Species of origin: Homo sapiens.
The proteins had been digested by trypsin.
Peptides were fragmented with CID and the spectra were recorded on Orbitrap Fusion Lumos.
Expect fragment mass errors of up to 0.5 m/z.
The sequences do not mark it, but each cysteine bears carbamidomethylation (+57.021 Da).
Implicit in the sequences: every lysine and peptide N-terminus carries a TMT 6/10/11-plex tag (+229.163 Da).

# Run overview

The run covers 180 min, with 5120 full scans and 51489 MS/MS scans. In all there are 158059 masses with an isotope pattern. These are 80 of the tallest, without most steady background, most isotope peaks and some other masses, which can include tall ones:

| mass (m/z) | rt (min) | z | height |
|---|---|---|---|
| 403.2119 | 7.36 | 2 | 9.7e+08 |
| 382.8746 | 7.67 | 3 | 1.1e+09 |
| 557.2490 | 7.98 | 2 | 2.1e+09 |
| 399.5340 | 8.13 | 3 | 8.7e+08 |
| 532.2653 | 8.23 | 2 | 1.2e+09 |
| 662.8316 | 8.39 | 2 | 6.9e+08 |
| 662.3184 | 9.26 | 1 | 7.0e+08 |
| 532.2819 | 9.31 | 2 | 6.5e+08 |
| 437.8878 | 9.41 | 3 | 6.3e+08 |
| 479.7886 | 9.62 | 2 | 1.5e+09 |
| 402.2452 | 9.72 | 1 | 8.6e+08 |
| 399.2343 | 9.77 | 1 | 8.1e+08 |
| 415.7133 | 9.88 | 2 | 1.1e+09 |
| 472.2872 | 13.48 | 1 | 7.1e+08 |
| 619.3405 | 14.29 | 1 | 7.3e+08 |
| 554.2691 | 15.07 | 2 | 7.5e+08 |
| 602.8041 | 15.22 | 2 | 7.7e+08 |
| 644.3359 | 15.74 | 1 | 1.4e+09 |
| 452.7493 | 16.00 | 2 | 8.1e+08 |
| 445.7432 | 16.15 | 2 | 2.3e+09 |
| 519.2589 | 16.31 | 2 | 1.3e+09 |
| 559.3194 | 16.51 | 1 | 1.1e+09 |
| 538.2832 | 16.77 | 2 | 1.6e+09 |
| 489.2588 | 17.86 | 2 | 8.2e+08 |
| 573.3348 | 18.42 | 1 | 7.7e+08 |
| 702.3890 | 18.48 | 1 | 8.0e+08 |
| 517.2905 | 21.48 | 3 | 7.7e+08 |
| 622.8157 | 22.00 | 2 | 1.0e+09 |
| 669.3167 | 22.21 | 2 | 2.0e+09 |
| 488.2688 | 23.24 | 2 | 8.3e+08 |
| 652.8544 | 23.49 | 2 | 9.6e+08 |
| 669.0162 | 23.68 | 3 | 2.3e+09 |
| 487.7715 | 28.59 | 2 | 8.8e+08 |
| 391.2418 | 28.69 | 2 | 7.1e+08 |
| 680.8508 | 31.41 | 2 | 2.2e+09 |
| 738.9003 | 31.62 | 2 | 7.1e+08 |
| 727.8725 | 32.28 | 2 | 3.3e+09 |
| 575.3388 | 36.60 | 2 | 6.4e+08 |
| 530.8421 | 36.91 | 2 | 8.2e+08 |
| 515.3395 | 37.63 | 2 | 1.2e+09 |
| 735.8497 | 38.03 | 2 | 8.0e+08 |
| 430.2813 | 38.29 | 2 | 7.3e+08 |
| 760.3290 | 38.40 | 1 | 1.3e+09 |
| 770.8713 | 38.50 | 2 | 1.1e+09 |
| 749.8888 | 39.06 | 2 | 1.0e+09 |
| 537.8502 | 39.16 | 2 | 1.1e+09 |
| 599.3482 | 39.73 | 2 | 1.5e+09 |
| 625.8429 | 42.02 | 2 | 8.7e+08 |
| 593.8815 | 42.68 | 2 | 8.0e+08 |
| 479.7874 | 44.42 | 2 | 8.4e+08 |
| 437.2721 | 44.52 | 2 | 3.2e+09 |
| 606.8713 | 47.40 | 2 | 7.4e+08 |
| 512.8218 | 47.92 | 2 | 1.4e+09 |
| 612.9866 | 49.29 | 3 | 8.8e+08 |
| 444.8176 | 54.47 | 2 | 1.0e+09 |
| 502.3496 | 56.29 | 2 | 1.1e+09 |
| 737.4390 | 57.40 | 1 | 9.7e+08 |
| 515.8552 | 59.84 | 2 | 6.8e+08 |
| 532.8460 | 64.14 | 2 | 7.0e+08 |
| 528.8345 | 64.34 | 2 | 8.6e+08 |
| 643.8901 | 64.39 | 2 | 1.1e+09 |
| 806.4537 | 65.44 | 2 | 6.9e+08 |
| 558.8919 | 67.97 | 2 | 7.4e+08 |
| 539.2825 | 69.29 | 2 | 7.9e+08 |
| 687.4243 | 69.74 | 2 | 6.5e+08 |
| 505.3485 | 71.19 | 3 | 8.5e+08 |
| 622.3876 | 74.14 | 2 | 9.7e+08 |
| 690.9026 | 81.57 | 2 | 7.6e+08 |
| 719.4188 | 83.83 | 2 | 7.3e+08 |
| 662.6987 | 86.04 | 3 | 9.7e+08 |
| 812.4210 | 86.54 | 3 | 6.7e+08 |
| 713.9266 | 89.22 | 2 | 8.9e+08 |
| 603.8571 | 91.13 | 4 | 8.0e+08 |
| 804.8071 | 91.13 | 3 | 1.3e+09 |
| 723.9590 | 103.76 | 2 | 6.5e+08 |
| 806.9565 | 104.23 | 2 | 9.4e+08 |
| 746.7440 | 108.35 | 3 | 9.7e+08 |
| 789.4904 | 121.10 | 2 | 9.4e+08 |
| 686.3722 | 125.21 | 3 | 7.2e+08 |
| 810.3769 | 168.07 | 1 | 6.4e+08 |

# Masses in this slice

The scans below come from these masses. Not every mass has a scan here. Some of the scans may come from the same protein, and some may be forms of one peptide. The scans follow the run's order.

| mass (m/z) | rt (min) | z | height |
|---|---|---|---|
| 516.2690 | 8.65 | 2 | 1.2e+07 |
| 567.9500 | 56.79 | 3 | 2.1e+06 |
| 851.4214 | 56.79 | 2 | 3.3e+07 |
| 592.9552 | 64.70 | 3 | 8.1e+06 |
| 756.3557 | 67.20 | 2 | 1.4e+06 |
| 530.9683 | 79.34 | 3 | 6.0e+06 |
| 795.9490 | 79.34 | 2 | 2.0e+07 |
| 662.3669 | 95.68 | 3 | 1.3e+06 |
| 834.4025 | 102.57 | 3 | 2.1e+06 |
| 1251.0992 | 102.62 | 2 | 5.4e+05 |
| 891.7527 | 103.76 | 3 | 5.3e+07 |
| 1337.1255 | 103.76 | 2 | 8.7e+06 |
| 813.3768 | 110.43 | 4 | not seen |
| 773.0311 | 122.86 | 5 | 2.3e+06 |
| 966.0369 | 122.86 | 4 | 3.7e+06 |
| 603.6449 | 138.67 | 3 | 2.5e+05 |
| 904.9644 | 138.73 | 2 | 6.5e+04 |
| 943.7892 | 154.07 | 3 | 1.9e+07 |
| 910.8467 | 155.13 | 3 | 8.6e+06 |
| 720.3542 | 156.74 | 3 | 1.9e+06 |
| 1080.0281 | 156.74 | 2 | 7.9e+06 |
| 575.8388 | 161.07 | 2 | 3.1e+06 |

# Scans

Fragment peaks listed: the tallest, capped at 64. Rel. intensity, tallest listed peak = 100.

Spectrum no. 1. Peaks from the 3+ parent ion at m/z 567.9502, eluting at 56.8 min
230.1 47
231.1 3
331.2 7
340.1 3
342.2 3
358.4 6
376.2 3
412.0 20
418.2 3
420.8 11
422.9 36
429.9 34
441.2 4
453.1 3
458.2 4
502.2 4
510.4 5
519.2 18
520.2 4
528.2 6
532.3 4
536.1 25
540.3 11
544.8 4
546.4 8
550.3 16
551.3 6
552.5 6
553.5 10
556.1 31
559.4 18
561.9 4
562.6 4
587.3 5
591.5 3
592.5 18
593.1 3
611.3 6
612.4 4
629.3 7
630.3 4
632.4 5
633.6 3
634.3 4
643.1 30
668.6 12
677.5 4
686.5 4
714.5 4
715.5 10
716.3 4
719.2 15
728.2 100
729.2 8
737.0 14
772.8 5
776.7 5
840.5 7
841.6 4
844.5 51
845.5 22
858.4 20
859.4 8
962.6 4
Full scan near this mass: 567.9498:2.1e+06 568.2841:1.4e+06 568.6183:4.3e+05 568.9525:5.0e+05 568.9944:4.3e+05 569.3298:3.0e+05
Annotation: y2 230.1; y3 331.2; y4 418.2; y5 519.2; y6 632.4; y8 858.4; b2 458.2; b3 587.3; b4 715.5; b5 844.5; b5++ 422.9; b7++ 536.1; b8++ 592.5; b9++ 643.1; b11++ 737.0; y8-H2O 840.5; b11-H2O++ 728.2; a3 559.4; y5 M+1 520.2; b4 M+1 716.3; y8-H2O M+1 841.6; b5 M+1 845.5; y8 M+1 859.4
Possible identities:
#1 VEEQEPELTSTPN	0.99
Source protein: Complement component 1 Q subcomponent-binding protein, mitochondrial (C1QBP, Q07021)

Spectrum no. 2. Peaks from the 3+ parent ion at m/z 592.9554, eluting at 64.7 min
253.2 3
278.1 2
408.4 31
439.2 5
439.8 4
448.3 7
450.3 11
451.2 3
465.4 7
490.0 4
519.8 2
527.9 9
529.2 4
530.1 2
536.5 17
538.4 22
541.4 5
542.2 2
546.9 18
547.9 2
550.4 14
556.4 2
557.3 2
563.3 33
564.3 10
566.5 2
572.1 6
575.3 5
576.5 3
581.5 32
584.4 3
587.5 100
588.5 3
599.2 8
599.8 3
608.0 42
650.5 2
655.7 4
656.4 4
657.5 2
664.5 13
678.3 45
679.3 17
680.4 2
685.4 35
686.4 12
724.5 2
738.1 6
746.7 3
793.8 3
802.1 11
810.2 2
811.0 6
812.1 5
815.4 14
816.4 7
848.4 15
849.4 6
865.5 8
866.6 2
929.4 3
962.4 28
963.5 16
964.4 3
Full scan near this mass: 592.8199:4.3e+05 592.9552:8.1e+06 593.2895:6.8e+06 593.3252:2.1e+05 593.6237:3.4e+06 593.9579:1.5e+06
Annotation: y3 450.3; y4 563.3; y5 678.3; y6 815.4; y6++ 408.4; y7 929.4; y7++ 465.4; y8++ 546.9; b2 556.4; b3 685.4; b4 848.4; b5 962.4; b6++ 550.4; b7++ 608.0; b8++ 664.5; b10++ 802.1; y3 M+1 451.2; y4 M+1 564.3; y5 M+1 679.3; b3 M+1 686.4; y6 M+1 816.4; b4 M+1 849.4; b5 M+1 963.5
Possible identities:
#1 YYEYNHDLFQR	0.99
Source protein: Protein salvador homolog 1 (SAV1, Q9H4B6)

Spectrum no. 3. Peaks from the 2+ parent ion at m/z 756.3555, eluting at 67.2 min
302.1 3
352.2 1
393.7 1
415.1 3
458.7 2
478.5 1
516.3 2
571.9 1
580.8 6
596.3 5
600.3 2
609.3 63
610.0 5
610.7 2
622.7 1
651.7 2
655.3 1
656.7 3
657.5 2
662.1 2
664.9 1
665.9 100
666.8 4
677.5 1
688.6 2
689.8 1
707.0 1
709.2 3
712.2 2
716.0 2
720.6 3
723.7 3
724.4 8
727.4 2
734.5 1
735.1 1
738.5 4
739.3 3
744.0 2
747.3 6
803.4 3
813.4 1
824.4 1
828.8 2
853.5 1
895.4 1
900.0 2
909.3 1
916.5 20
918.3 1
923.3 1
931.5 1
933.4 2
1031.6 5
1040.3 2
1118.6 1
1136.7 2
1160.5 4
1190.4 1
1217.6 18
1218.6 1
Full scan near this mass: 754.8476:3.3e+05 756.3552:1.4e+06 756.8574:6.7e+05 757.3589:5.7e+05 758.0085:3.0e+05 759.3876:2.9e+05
Annotation: y5 596.3; y6 709.2; b6 803.4; b7 916.5; b8 1031.6; b9 1160.5; b10 1217.6; b4-NH3 600.3; p-H2O++ 747.3; b10 M+1 1218.6
Possible identities:
#1 NGSEADIDEGLY	0.99
Source protein: Ubiquitin-like modifier-activating enzyme 1 (UBA1, P22314)

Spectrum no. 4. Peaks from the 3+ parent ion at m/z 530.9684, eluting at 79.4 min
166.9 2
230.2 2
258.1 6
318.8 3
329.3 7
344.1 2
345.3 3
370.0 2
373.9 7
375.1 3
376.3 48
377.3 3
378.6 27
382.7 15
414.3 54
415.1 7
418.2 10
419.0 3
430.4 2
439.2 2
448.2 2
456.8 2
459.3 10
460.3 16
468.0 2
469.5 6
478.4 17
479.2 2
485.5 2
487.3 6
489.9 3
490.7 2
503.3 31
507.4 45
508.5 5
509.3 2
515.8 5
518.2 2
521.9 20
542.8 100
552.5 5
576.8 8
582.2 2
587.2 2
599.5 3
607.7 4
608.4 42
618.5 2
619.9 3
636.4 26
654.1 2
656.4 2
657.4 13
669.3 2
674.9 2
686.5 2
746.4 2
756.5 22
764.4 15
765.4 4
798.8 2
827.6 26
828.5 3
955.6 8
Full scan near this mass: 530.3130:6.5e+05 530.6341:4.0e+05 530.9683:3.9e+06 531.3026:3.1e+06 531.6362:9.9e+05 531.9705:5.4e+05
Annotation: y1 376.3; y2 507.4; y3 636.4; y3++ 318.8; y4 764.4; y4++ 382.7; y5++ 418.2; b1 345.3; b4 657.4; b5 756.5; b5++ 378.6; b6 827.6; b6++ 414.3; b7 955.6; b7++ 478.4; b8++ 542.8; b9++ 608.4; y4-H2O 746.4; y1 M+1 377.3; y2 M+1 508.5; y4 M+1 765.4; b6 M+1 828.5
Possible identities:
#1 DALQVAQEMK	0.99
Source protein: Ras-related protein Rab-34 (RAB34, Q9BZG1)

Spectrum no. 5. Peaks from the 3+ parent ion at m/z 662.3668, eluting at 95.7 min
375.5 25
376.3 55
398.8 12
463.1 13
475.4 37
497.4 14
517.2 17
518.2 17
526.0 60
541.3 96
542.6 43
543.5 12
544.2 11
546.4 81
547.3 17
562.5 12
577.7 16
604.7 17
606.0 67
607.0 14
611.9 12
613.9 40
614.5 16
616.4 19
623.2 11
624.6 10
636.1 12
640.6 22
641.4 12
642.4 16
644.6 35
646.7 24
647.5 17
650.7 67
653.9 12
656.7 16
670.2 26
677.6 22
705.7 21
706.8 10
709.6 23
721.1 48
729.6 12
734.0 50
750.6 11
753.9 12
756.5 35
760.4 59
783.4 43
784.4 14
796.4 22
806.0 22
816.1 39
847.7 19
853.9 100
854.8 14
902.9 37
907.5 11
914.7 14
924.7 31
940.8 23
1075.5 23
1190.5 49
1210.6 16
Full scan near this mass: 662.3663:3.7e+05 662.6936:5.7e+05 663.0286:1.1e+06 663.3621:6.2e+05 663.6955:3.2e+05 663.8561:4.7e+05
Annotation: none
Possible identities: none found

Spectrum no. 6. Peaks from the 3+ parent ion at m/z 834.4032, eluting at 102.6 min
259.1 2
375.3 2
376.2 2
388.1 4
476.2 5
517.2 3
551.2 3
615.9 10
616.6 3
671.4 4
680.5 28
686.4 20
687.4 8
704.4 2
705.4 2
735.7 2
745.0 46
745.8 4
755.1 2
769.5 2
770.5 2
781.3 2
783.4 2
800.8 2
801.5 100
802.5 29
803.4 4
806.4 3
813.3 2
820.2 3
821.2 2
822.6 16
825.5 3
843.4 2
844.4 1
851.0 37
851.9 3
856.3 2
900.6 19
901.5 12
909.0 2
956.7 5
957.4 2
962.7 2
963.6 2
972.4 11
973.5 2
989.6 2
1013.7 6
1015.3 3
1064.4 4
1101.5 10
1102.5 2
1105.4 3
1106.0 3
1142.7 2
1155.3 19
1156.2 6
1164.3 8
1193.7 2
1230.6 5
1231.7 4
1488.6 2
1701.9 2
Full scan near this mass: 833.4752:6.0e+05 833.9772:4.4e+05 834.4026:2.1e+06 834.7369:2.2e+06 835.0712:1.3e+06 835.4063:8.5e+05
Annotation: y3 375.3; y4 476.2; y6 686.4; y8 900.6; y10 1142.7; b5 843.4; b6 972.4; b7 1101.5; b8 1230.6; b8++ 615.9; b9++ 680.5; b10 1488.6; b10++ 745.0; b12++ 851.0; b18++ 1164.3; b5-H2O 825.5; b9-H2O++ 671.4; b18-H2O++ 1155.3; y7 or b11++ 801.5; y6 M+1 687.4; y8 M+1 901.5; b6 M+1 973.5; b7 M+1 1102.5; b8 M+1 1231.7
Possible identities:
#1 PEEEEEEEEELVDPLTTVR	0.99
Source protein: Cytochrome b-c1 complex subunit 6-like, mitochondrial (UQCRHL, A0A096LP55) (or a close relative)

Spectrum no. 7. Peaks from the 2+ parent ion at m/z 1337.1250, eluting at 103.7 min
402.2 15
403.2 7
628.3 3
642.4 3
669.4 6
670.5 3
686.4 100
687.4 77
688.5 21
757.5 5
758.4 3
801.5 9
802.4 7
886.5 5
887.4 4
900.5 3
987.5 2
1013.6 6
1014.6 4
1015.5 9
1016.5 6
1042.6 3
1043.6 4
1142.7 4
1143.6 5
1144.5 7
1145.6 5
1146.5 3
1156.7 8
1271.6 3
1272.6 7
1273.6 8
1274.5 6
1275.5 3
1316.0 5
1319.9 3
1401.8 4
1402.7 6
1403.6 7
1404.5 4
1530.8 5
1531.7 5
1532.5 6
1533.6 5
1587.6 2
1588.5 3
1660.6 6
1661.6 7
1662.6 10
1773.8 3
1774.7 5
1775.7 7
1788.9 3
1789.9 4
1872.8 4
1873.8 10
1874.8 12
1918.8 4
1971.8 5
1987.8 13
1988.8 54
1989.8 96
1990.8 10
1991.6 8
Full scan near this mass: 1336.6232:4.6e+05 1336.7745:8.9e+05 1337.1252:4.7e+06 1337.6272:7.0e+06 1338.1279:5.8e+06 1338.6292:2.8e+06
Compared with scan 6, this peptide measures about 172.05 Da heavier. Shared peaks include scan 6's y6, y8 and y10. Shifted by that mass: that scan's b5 to 1015.5 (b7 here), b6 to 1144.5 (b8 here), b7 to 1273.6 (b9 here), b8 to 1402.7 (b10 here), b10 to 1660.6 (b12 here).
Annotation: y6 686.4; y7 801.5; y8 900.5; y9 1013.6; y10 1142.7; y11 1271.6; b2 402.2; b4 628.3; b5 757.5; b6 886.5; b7 1015.5; b8 1144.5; b9 1273.6; b10 1402.7; b12 1660.6; b13 1773.8; b14 1872.8; b15 1987.8; y6-NH3 669.4; a7 987.5; y6-NH3 M+1 670.5; b5 M+1 758.4; y9 M+1 1014.6; b7 M+1 1016.5; b8 M+1 1145.6; b9 M+1 1274.5; b12 M+1 1661.6; b13 M+1 1774.7
Possible identities:
#1 GDPEEEEEEEEELVDPLTTVR	0.99
Source protein: Cytochrome b-c1 complex subunit 6-like, mitochondrial (UQCRHL, A0A096LP55) (or a close relative)

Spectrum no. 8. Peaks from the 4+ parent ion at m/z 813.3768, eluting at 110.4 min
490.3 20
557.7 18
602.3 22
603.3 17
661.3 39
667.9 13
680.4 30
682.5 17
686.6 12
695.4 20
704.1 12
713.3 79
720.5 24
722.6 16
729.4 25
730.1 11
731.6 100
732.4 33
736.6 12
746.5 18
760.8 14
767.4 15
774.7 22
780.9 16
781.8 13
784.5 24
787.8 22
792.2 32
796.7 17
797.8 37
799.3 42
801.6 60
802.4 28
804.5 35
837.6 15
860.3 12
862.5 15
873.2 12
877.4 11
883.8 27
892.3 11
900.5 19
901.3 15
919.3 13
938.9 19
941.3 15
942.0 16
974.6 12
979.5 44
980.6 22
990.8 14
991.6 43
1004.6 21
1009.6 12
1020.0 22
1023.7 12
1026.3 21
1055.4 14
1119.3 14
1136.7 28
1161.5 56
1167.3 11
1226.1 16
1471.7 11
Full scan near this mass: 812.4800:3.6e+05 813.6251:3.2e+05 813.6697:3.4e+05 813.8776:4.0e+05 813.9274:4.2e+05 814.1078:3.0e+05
Against scan 7, this peptide measures about 577.24 Da heavier. The peaks in common include that scan's y6, y7 and y8. Shifted by that mass: that scan's b2 to 979.5 (b7 here).
Annotation: y6 686.6; y7 801.6; y8 900.5; y17++ 1023.7; y19++ 1136.7; b2 490.3; b4 720.5; b7 979.5; b15++ 990.8; b16++ 1055.4; y7-NH3 784.5; b18-H2O++ 1167.3; y7 M+1 802.4; b7 M+1 980.6
Possible identities:
#1 M(+15.99)LTESGDPEEEEEEEEELVDPLTTVR	0.90
Source protein: Cytochrome b-c1 complex subunit 6-like, mitochondrial (UQCRHL, A0A096LP55) (or a close relative)

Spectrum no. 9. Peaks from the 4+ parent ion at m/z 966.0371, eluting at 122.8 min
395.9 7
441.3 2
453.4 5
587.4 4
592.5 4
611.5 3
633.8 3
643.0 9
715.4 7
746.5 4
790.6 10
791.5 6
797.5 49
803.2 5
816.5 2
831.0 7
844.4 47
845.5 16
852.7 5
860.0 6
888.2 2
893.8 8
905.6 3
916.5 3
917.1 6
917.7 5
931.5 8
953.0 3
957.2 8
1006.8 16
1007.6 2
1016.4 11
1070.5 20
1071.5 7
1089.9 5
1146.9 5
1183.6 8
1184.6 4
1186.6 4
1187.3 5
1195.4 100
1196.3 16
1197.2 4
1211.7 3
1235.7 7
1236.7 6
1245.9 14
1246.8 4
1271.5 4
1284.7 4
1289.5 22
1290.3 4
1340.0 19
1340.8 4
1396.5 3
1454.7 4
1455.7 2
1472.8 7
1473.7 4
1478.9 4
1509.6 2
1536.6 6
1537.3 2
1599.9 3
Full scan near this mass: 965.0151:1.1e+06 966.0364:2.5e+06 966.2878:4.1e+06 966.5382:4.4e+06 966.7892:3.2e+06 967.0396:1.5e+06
Compared with scan 1, this peptide measures about 2159.29 Da heavier. Recurring here: scan 1's b3, b4, b5 and b9++.
Annotation: y3 790.6; y3++ 395.9; y4 905.6; y4++ 453.4; y7++ 746.5; y9++ 852.7; y10++ 917.1; y12++ 1016.4; y13++ 1089.9; y14++ 1146.9; y15++ 1195.4; y15+++ 797.5; y16++ 1245.9; y17++ 1289.5; y18++ 1340.0; y18+++ 893.8; y19++ 1396.5; y19+++ 931.5; y21+++ 1006.8; b3 587.4; b4 715.4; b5 844.4; b7 1070.5; b8 1183.6; b9 1284.7; b9++ 643.0; b11 1472.8; b22++ 1478.9; b23++ 1536.6; b11-H2O 1454.7; a5 816.5; y3 M+1 791.5; b5 M+1 845.5; b7 M+1 1071.5; b8 M+1 1184.6; b11 M+1 1473.7
Possible identities:
#1 VEEQEPELTSTPNFVVEVIKNDDGKK	0.99
Source protein: Complement component 1 Q subcomponent-binding protein, mitochondrial (C1QBP, Q07021)

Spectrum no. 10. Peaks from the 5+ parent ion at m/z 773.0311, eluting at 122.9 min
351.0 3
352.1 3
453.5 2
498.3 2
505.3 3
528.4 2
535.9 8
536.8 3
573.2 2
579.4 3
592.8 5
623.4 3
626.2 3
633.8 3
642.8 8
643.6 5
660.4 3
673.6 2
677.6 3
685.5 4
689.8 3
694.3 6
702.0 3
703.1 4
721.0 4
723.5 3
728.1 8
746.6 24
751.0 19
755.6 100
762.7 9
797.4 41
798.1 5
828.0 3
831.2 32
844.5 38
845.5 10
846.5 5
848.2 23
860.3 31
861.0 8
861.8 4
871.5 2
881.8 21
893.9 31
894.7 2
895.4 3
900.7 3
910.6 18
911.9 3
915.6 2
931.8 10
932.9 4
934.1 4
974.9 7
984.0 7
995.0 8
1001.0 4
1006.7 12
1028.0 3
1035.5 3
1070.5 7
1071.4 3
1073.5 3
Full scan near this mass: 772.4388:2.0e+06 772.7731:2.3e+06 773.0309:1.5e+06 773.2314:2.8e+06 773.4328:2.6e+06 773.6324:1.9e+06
Same neutral mass as scan 9, at another charge and at about the same time. Recurring here: scan 9's b5, b7, b9++, y7++, y15+++ and y18+++.
Annotation: y7++ 746.6; y15+++ 797.4; y16+++ 831.2; y17+++ 860.3; y18+++ 893.9; b5 844.5; b7 1070.5; b9++ 642.8; b5 M+1 845.5; b7 M+1 1071.4
Possible identities:
#1 VEEQEPELTSTPNFVVEVIKNDDGKK	0.90
Source protein: Complement component 1 Q subcomponent-binding protein, mitochondrial (C1QBP, Q07021)

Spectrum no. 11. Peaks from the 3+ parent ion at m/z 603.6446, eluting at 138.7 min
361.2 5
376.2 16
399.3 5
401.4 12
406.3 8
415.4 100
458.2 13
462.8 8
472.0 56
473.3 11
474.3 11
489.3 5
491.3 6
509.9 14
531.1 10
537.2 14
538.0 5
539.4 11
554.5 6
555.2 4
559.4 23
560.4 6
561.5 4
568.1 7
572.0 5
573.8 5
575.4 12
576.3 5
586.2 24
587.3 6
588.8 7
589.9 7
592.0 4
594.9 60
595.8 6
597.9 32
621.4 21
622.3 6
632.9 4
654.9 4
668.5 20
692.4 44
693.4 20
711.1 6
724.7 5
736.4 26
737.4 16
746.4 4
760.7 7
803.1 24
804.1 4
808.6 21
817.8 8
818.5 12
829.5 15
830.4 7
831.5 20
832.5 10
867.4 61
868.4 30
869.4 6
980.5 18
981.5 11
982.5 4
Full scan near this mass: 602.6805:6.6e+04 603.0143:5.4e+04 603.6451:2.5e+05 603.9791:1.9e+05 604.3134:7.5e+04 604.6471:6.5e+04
Annotation: y3 361.2; y4 474.3; y5 621.4; y6 736.4; y7 867.4; y8 980.5; b4 692.4; b5 829.5; b5++ 415.4; b6++ 472.0; b7++ 537.2; b8++ 594.9; b9++ 668.5; b12++ 817.8; y9++ or b3-H2O 559.4; p-H2O+++ 597.9; y5 M+1 622.3; b4 M+1 693.4; y6 M+1 737.4; b5 M+1 830.4; y7 M+1 868.4; y8 M+1 981.5
Possible identities:
#1 ALYDHLMDFLADR	0.99
Source protein: Complement component 1 Q subcomponent-binding protein, mitochondrial (C1QBP, Q07021)

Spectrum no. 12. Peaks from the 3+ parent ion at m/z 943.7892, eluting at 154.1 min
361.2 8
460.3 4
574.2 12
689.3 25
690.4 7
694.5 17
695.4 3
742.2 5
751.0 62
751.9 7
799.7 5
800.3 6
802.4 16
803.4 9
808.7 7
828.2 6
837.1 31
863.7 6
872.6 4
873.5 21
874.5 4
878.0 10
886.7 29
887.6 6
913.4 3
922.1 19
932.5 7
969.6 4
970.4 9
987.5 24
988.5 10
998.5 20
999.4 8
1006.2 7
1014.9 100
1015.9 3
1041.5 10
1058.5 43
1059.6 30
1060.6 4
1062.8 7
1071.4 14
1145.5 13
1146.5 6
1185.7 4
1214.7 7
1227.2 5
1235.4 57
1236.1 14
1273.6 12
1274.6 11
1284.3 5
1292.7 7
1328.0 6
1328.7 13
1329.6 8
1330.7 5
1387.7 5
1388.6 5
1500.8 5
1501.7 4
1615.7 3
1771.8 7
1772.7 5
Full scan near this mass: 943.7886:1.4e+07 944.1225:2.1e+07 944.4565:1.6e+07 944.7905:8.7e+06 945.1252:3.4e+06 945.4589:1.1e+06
Annotation: y3 361.2; y4 460.3; y5 574.2; y6 689.3; y7 802.4; y8 873.5; y9 987.5; y10 1058.5; y12 1214.7; b6 998.5; b7 1145.5; b8 1273.6; b9 1387.7; b9++ 694.5; b10 1500.8; b10++ 751.0; b11 1615.7; b12++ 837.1; b13 1771.8; b13++ 886.7; b14++ 922.1; b16++ 1014.9; b17++ 1071.4; b19++ 1185.7; b20++ 1235.4; b21++ 1292.7; b22++ 1328.0; y10-NH3 1041.5; y6 M+1 690.4; y7 M+1 803.4; y8 M+1 874.5; y9 M+1 988.5; b6 M+1 999.4; y10 M+1 1059.6; b7 M+1 1146.5; b8 M+1 1274.6; b9 M+1 1388.6; b10 M+1 1501.7; b13 M+1 1772.7
Possible identities:
#1 IYDDDFFQNLDGVANALDNVDAR	0.99
Source protein: Ubiquitin-like modifier-activating enzyme 1 (UBA1, P22314)

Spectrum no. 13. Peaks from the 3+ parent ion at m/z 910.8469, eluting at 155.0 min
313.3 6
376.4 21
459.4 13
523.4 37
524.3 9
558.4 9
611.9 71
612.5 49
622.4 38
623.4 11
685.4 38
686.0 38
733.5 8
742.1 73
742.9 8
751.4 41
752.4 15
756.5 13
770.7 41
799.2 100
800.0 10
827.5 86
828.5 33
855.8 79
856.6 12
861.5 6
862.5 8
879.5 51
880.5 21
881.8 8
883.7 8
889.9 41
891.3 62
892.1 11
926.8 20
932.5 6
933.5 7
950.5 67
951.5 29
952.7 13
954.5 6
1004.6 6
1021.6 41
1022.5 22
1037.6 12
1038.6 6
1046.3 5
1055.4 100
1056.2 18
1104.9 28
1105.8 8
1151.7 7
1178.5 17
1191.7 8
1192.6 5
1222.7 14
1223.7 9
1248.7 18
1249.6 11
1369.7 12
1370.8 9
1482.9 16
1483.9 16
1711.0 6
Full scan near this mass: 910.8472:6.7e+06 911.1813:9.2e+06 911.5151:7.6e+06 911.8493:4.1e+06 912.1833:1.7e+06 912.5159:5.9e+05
Annotation: y1 376.4; y2 523.4; y3 622.4; y4 751.4; y5 879.5; y6 950.5; y7 1021.6; y9 1191.7; y10 1248.7; b6 756.5; b7 827.5; b9 1037.6; b10 1151.7; b11 1222.7; b11++ 611.9; b12 1369.7; b12++ 685.4; b13 1482.9; b13++ 742.1; b14++ 770.7; b15++ 799.2; b16++ 855.8; b17++ 891.3; b18++ 926.8; b20++ 1055.4; b21++ 1104.9; b22++ 1178.5; y5-H2O 861.5; y5-NH3 862.5; y6-H2O 932.5; y6-NH3 933.5; y7-NH3 1004.6; b20-H2O++ 1046.3; y2 M+1 524.3; y3 M+1 623.4; y4 M+1 752.4; b7 M+1 828.5; y5 M+1 880.5; y6 M+1 951.5; y7 M+1 1022.5; b9 M+1 1038.6; b11 M+1 1223.7; y10 M+1 1249.6; b12 M+1 1370.8; b13 M+1 1483.9
Possible identities:
#1 VAAGDLAPINAFIGGLAAQEVM(+15.99)K	0.99
Source protein: Ubiquitin-like modifier-activating enzyme 1 (UBA1, P22314)

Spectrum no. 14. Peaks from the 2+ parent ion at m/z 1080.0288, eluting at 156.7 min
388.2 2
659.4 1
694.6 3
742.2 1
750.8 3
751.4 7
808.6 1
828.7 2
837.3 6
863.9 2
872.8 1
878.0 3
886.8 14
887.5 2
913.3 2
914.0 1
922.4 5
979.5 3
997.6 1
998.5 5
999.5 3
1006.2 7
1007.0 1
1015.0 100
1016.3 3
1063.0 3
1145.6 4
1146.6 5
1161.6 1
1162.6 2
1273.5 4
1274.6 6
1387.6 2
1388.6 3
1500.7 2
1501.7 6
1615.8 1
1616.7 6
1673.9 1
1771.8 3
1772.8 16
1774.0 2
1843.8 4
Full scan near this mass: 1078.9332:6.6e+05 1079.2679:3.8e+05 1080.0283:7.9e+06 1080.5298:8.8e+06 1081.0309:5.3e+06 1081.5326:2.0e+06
Against scan 12, this peptide measures about 670.30 Da lighter. Shared peaks include that scan's b6, b7, b8, b9, b10, b11 and b13. Moved by the same mass: scan 12's y10 to 388.2 (y4 here).
Annotation: y4 388.2; y7 659.4; y9 886.8; y10 1015.0; b6 998.5; b7 1145.6; b8 1273.5; b9 1387.6; b10 1500.7; b11 1615.8; b13 1771.8; b6 M+1 999.5
Possible identities:
#1 IYDDDFFQNLDGVANAL	0.90
Source protein: Ubiquitin-like modifier-activating enzyme 1 (UBA1, P22314)

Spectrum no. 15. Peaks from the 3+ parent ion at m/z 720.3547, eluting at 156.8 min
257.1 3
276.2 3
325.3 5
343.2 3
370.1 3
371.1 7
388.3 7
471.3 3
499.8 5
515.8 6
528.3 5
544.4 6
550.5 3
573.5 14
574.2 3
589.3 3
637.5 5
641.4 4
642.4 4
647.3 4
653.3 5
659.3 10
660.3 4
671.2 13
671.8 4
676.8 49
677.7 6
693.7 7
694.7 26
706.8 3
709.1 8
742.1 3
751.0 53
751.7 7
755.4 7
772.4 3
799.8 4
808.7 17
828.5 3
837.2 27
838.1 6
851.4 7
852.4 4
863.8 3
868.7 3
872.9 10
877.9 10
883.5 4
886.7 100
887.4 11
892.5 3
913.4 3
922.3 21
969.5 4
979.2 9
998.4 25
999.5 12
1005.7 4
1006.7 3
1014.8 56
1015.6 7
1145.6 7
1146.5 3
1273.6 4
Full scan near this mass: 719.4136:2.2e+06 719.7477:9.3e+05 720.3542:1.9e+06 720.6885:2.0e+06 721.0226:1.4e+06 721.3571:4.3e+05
The same neutral mass as scan 14, in a different charge state and at about the same time. The peaks in common include scan 14's b6, b7, b8, y4 and y7.
Annotation: y4 388.3; y6 544.4; y7 659.3; y8 772.4; b1 343.2; b5 851.4; b6 998.4; b7 1145.6; b7++ 573.5; b8 1273.6; b8++ 637.5; b9++ 694.7; b10++ 751.0; b11++ 808.7; b12++ 837.2; b13++ 886.7; b14++ 922.3; b15++ 979.2; b16++ 1014.8; y7-H2O 641.4; y7 M+1 660.3; b5 M+1 852.4; b6 M+1 999.5; b7 M+1 1146.5
Possible identities:
#1 IYDDDFFQNLDGVANAL	0.99
Source protein: Ubiquitin-like modifier-activating enzyme 1 (UBA1, P22314)

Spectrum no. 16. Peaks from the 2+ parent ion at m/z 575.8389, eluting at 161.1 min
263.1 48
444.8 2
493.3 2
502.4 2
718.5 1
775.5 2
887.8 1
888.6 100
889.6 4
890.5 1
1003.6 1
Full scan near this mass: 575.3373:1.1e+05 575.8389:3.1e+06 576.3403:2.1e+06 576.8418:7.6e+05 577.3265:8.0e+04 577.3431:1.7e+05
Annotation: y2 263.1; b4 718.5; b5 775.5; b6 888.6; b6 M+1 889.6
Possible identities:
#1 FEVLGIPF	0.85
#2 none of these	0.15
Source protein: Ras-related protein Rab-34 (RAB34, Q9BZG1)

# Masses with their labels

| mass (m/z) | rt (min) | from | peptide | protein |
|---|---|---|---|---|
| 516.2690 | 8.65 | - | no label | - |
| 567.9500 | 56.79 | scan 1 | VEEQEPELTSTPN | C1QBP |
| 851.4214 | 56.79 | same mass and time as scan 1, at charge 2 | VEEQEPELTSTPN | C1QBP |
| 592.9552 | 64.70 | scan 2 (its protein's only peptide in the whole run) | YYEYNHDLFQR | SAV1 (rests on one peptide) |
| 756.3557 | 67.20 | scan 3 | NGSEADIDEGLY | UBA1 |
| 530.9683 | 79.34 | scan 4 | DALQVAQEMK | RAB34 |
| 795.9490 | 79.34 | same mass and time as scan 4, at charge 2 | DALQVAQEMK | RAB34 |
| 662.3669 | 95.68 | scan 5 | no label | - |
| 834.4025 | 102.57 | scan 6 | PEEEEEEEEELVDPLTTVR | UQCRHL (or a close relative) |
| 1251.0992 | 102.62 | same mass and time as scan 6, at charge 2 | PEEEEEEEEELVDPLTTVR | UQCRHL (or a close relative) |
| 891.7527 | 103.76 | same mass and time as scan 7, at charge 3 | GDPEEEEEEEEELVDPLTTVR | UQCRHL (or a close relative) |
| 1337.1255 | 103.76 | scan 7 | GDPEEEEEEEEELVDPLTTVR | UQCRHL (or a close relative) |
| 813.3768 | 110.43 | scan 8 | M(+15.99)LTESGDPEEEEEEEEELVDPLTTVR | UQCRHL (or a close relative) |
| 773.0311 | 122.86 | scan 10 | VEEQEPELTSTPNFVVEVIKNDDGKK | C1QBP |
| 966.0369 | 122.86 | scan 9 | VEEQEPELTSTPNFVVEVIKNDDGKK | C1QBP |
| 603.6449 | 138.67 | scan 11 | ALYDHLMDFLADR | C1QBP |
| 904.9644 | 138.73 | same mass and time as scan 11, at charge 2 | ALYDHLMDFLADR | C1QBP |
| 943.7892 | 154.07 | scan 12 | IYDDDFFQNLDGVANALDNVDAR | UBA1 |
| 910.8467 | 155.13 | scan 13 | VAAGDLAPINAFIGGLAAQEVM(+15.99)K | UBA1 |
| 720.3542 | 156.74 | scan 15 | IYDDDFFQNLDGVANAL | UBA1 |
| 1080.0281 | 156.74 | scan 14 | IYDDDFFQNLDGVANAL | UBA1 |
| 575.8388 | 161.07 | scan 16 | FEVLGIPF | RAB34 |

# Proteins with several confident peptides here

- Scans 1, 9, 10 and 11: 3 peptides of Complement component 1 Q subcomponent-binding protein, mitochondrial (C1QBP, Q07021). These scans cover residues 155-180 and 234-246 of its 282 residues.
- Scans 3, 12, 13, 14 and 15: 4 peptides of Ubiquitin-like modifier-activating enzyme 1 (UBA1, P22314). These scans cover residues 44-55, 389-411 and 559-581 of its 1058 residues.
- Scans 4 and 16: 2 peptides of Ras-related protein Rab-34 (RAB34, Q9BZG1). These scans cover residues 94-101 and 182-191 of its 259 residues.
- Scans 6, 7 and 8: 3 peptides of Cytochrome b-c1 complex subunit 6-like, mitochondrial (UQCRHL, A0A096LP55). These scans cover residues 9-34 of its 91 residues. Each could also come from a close relative.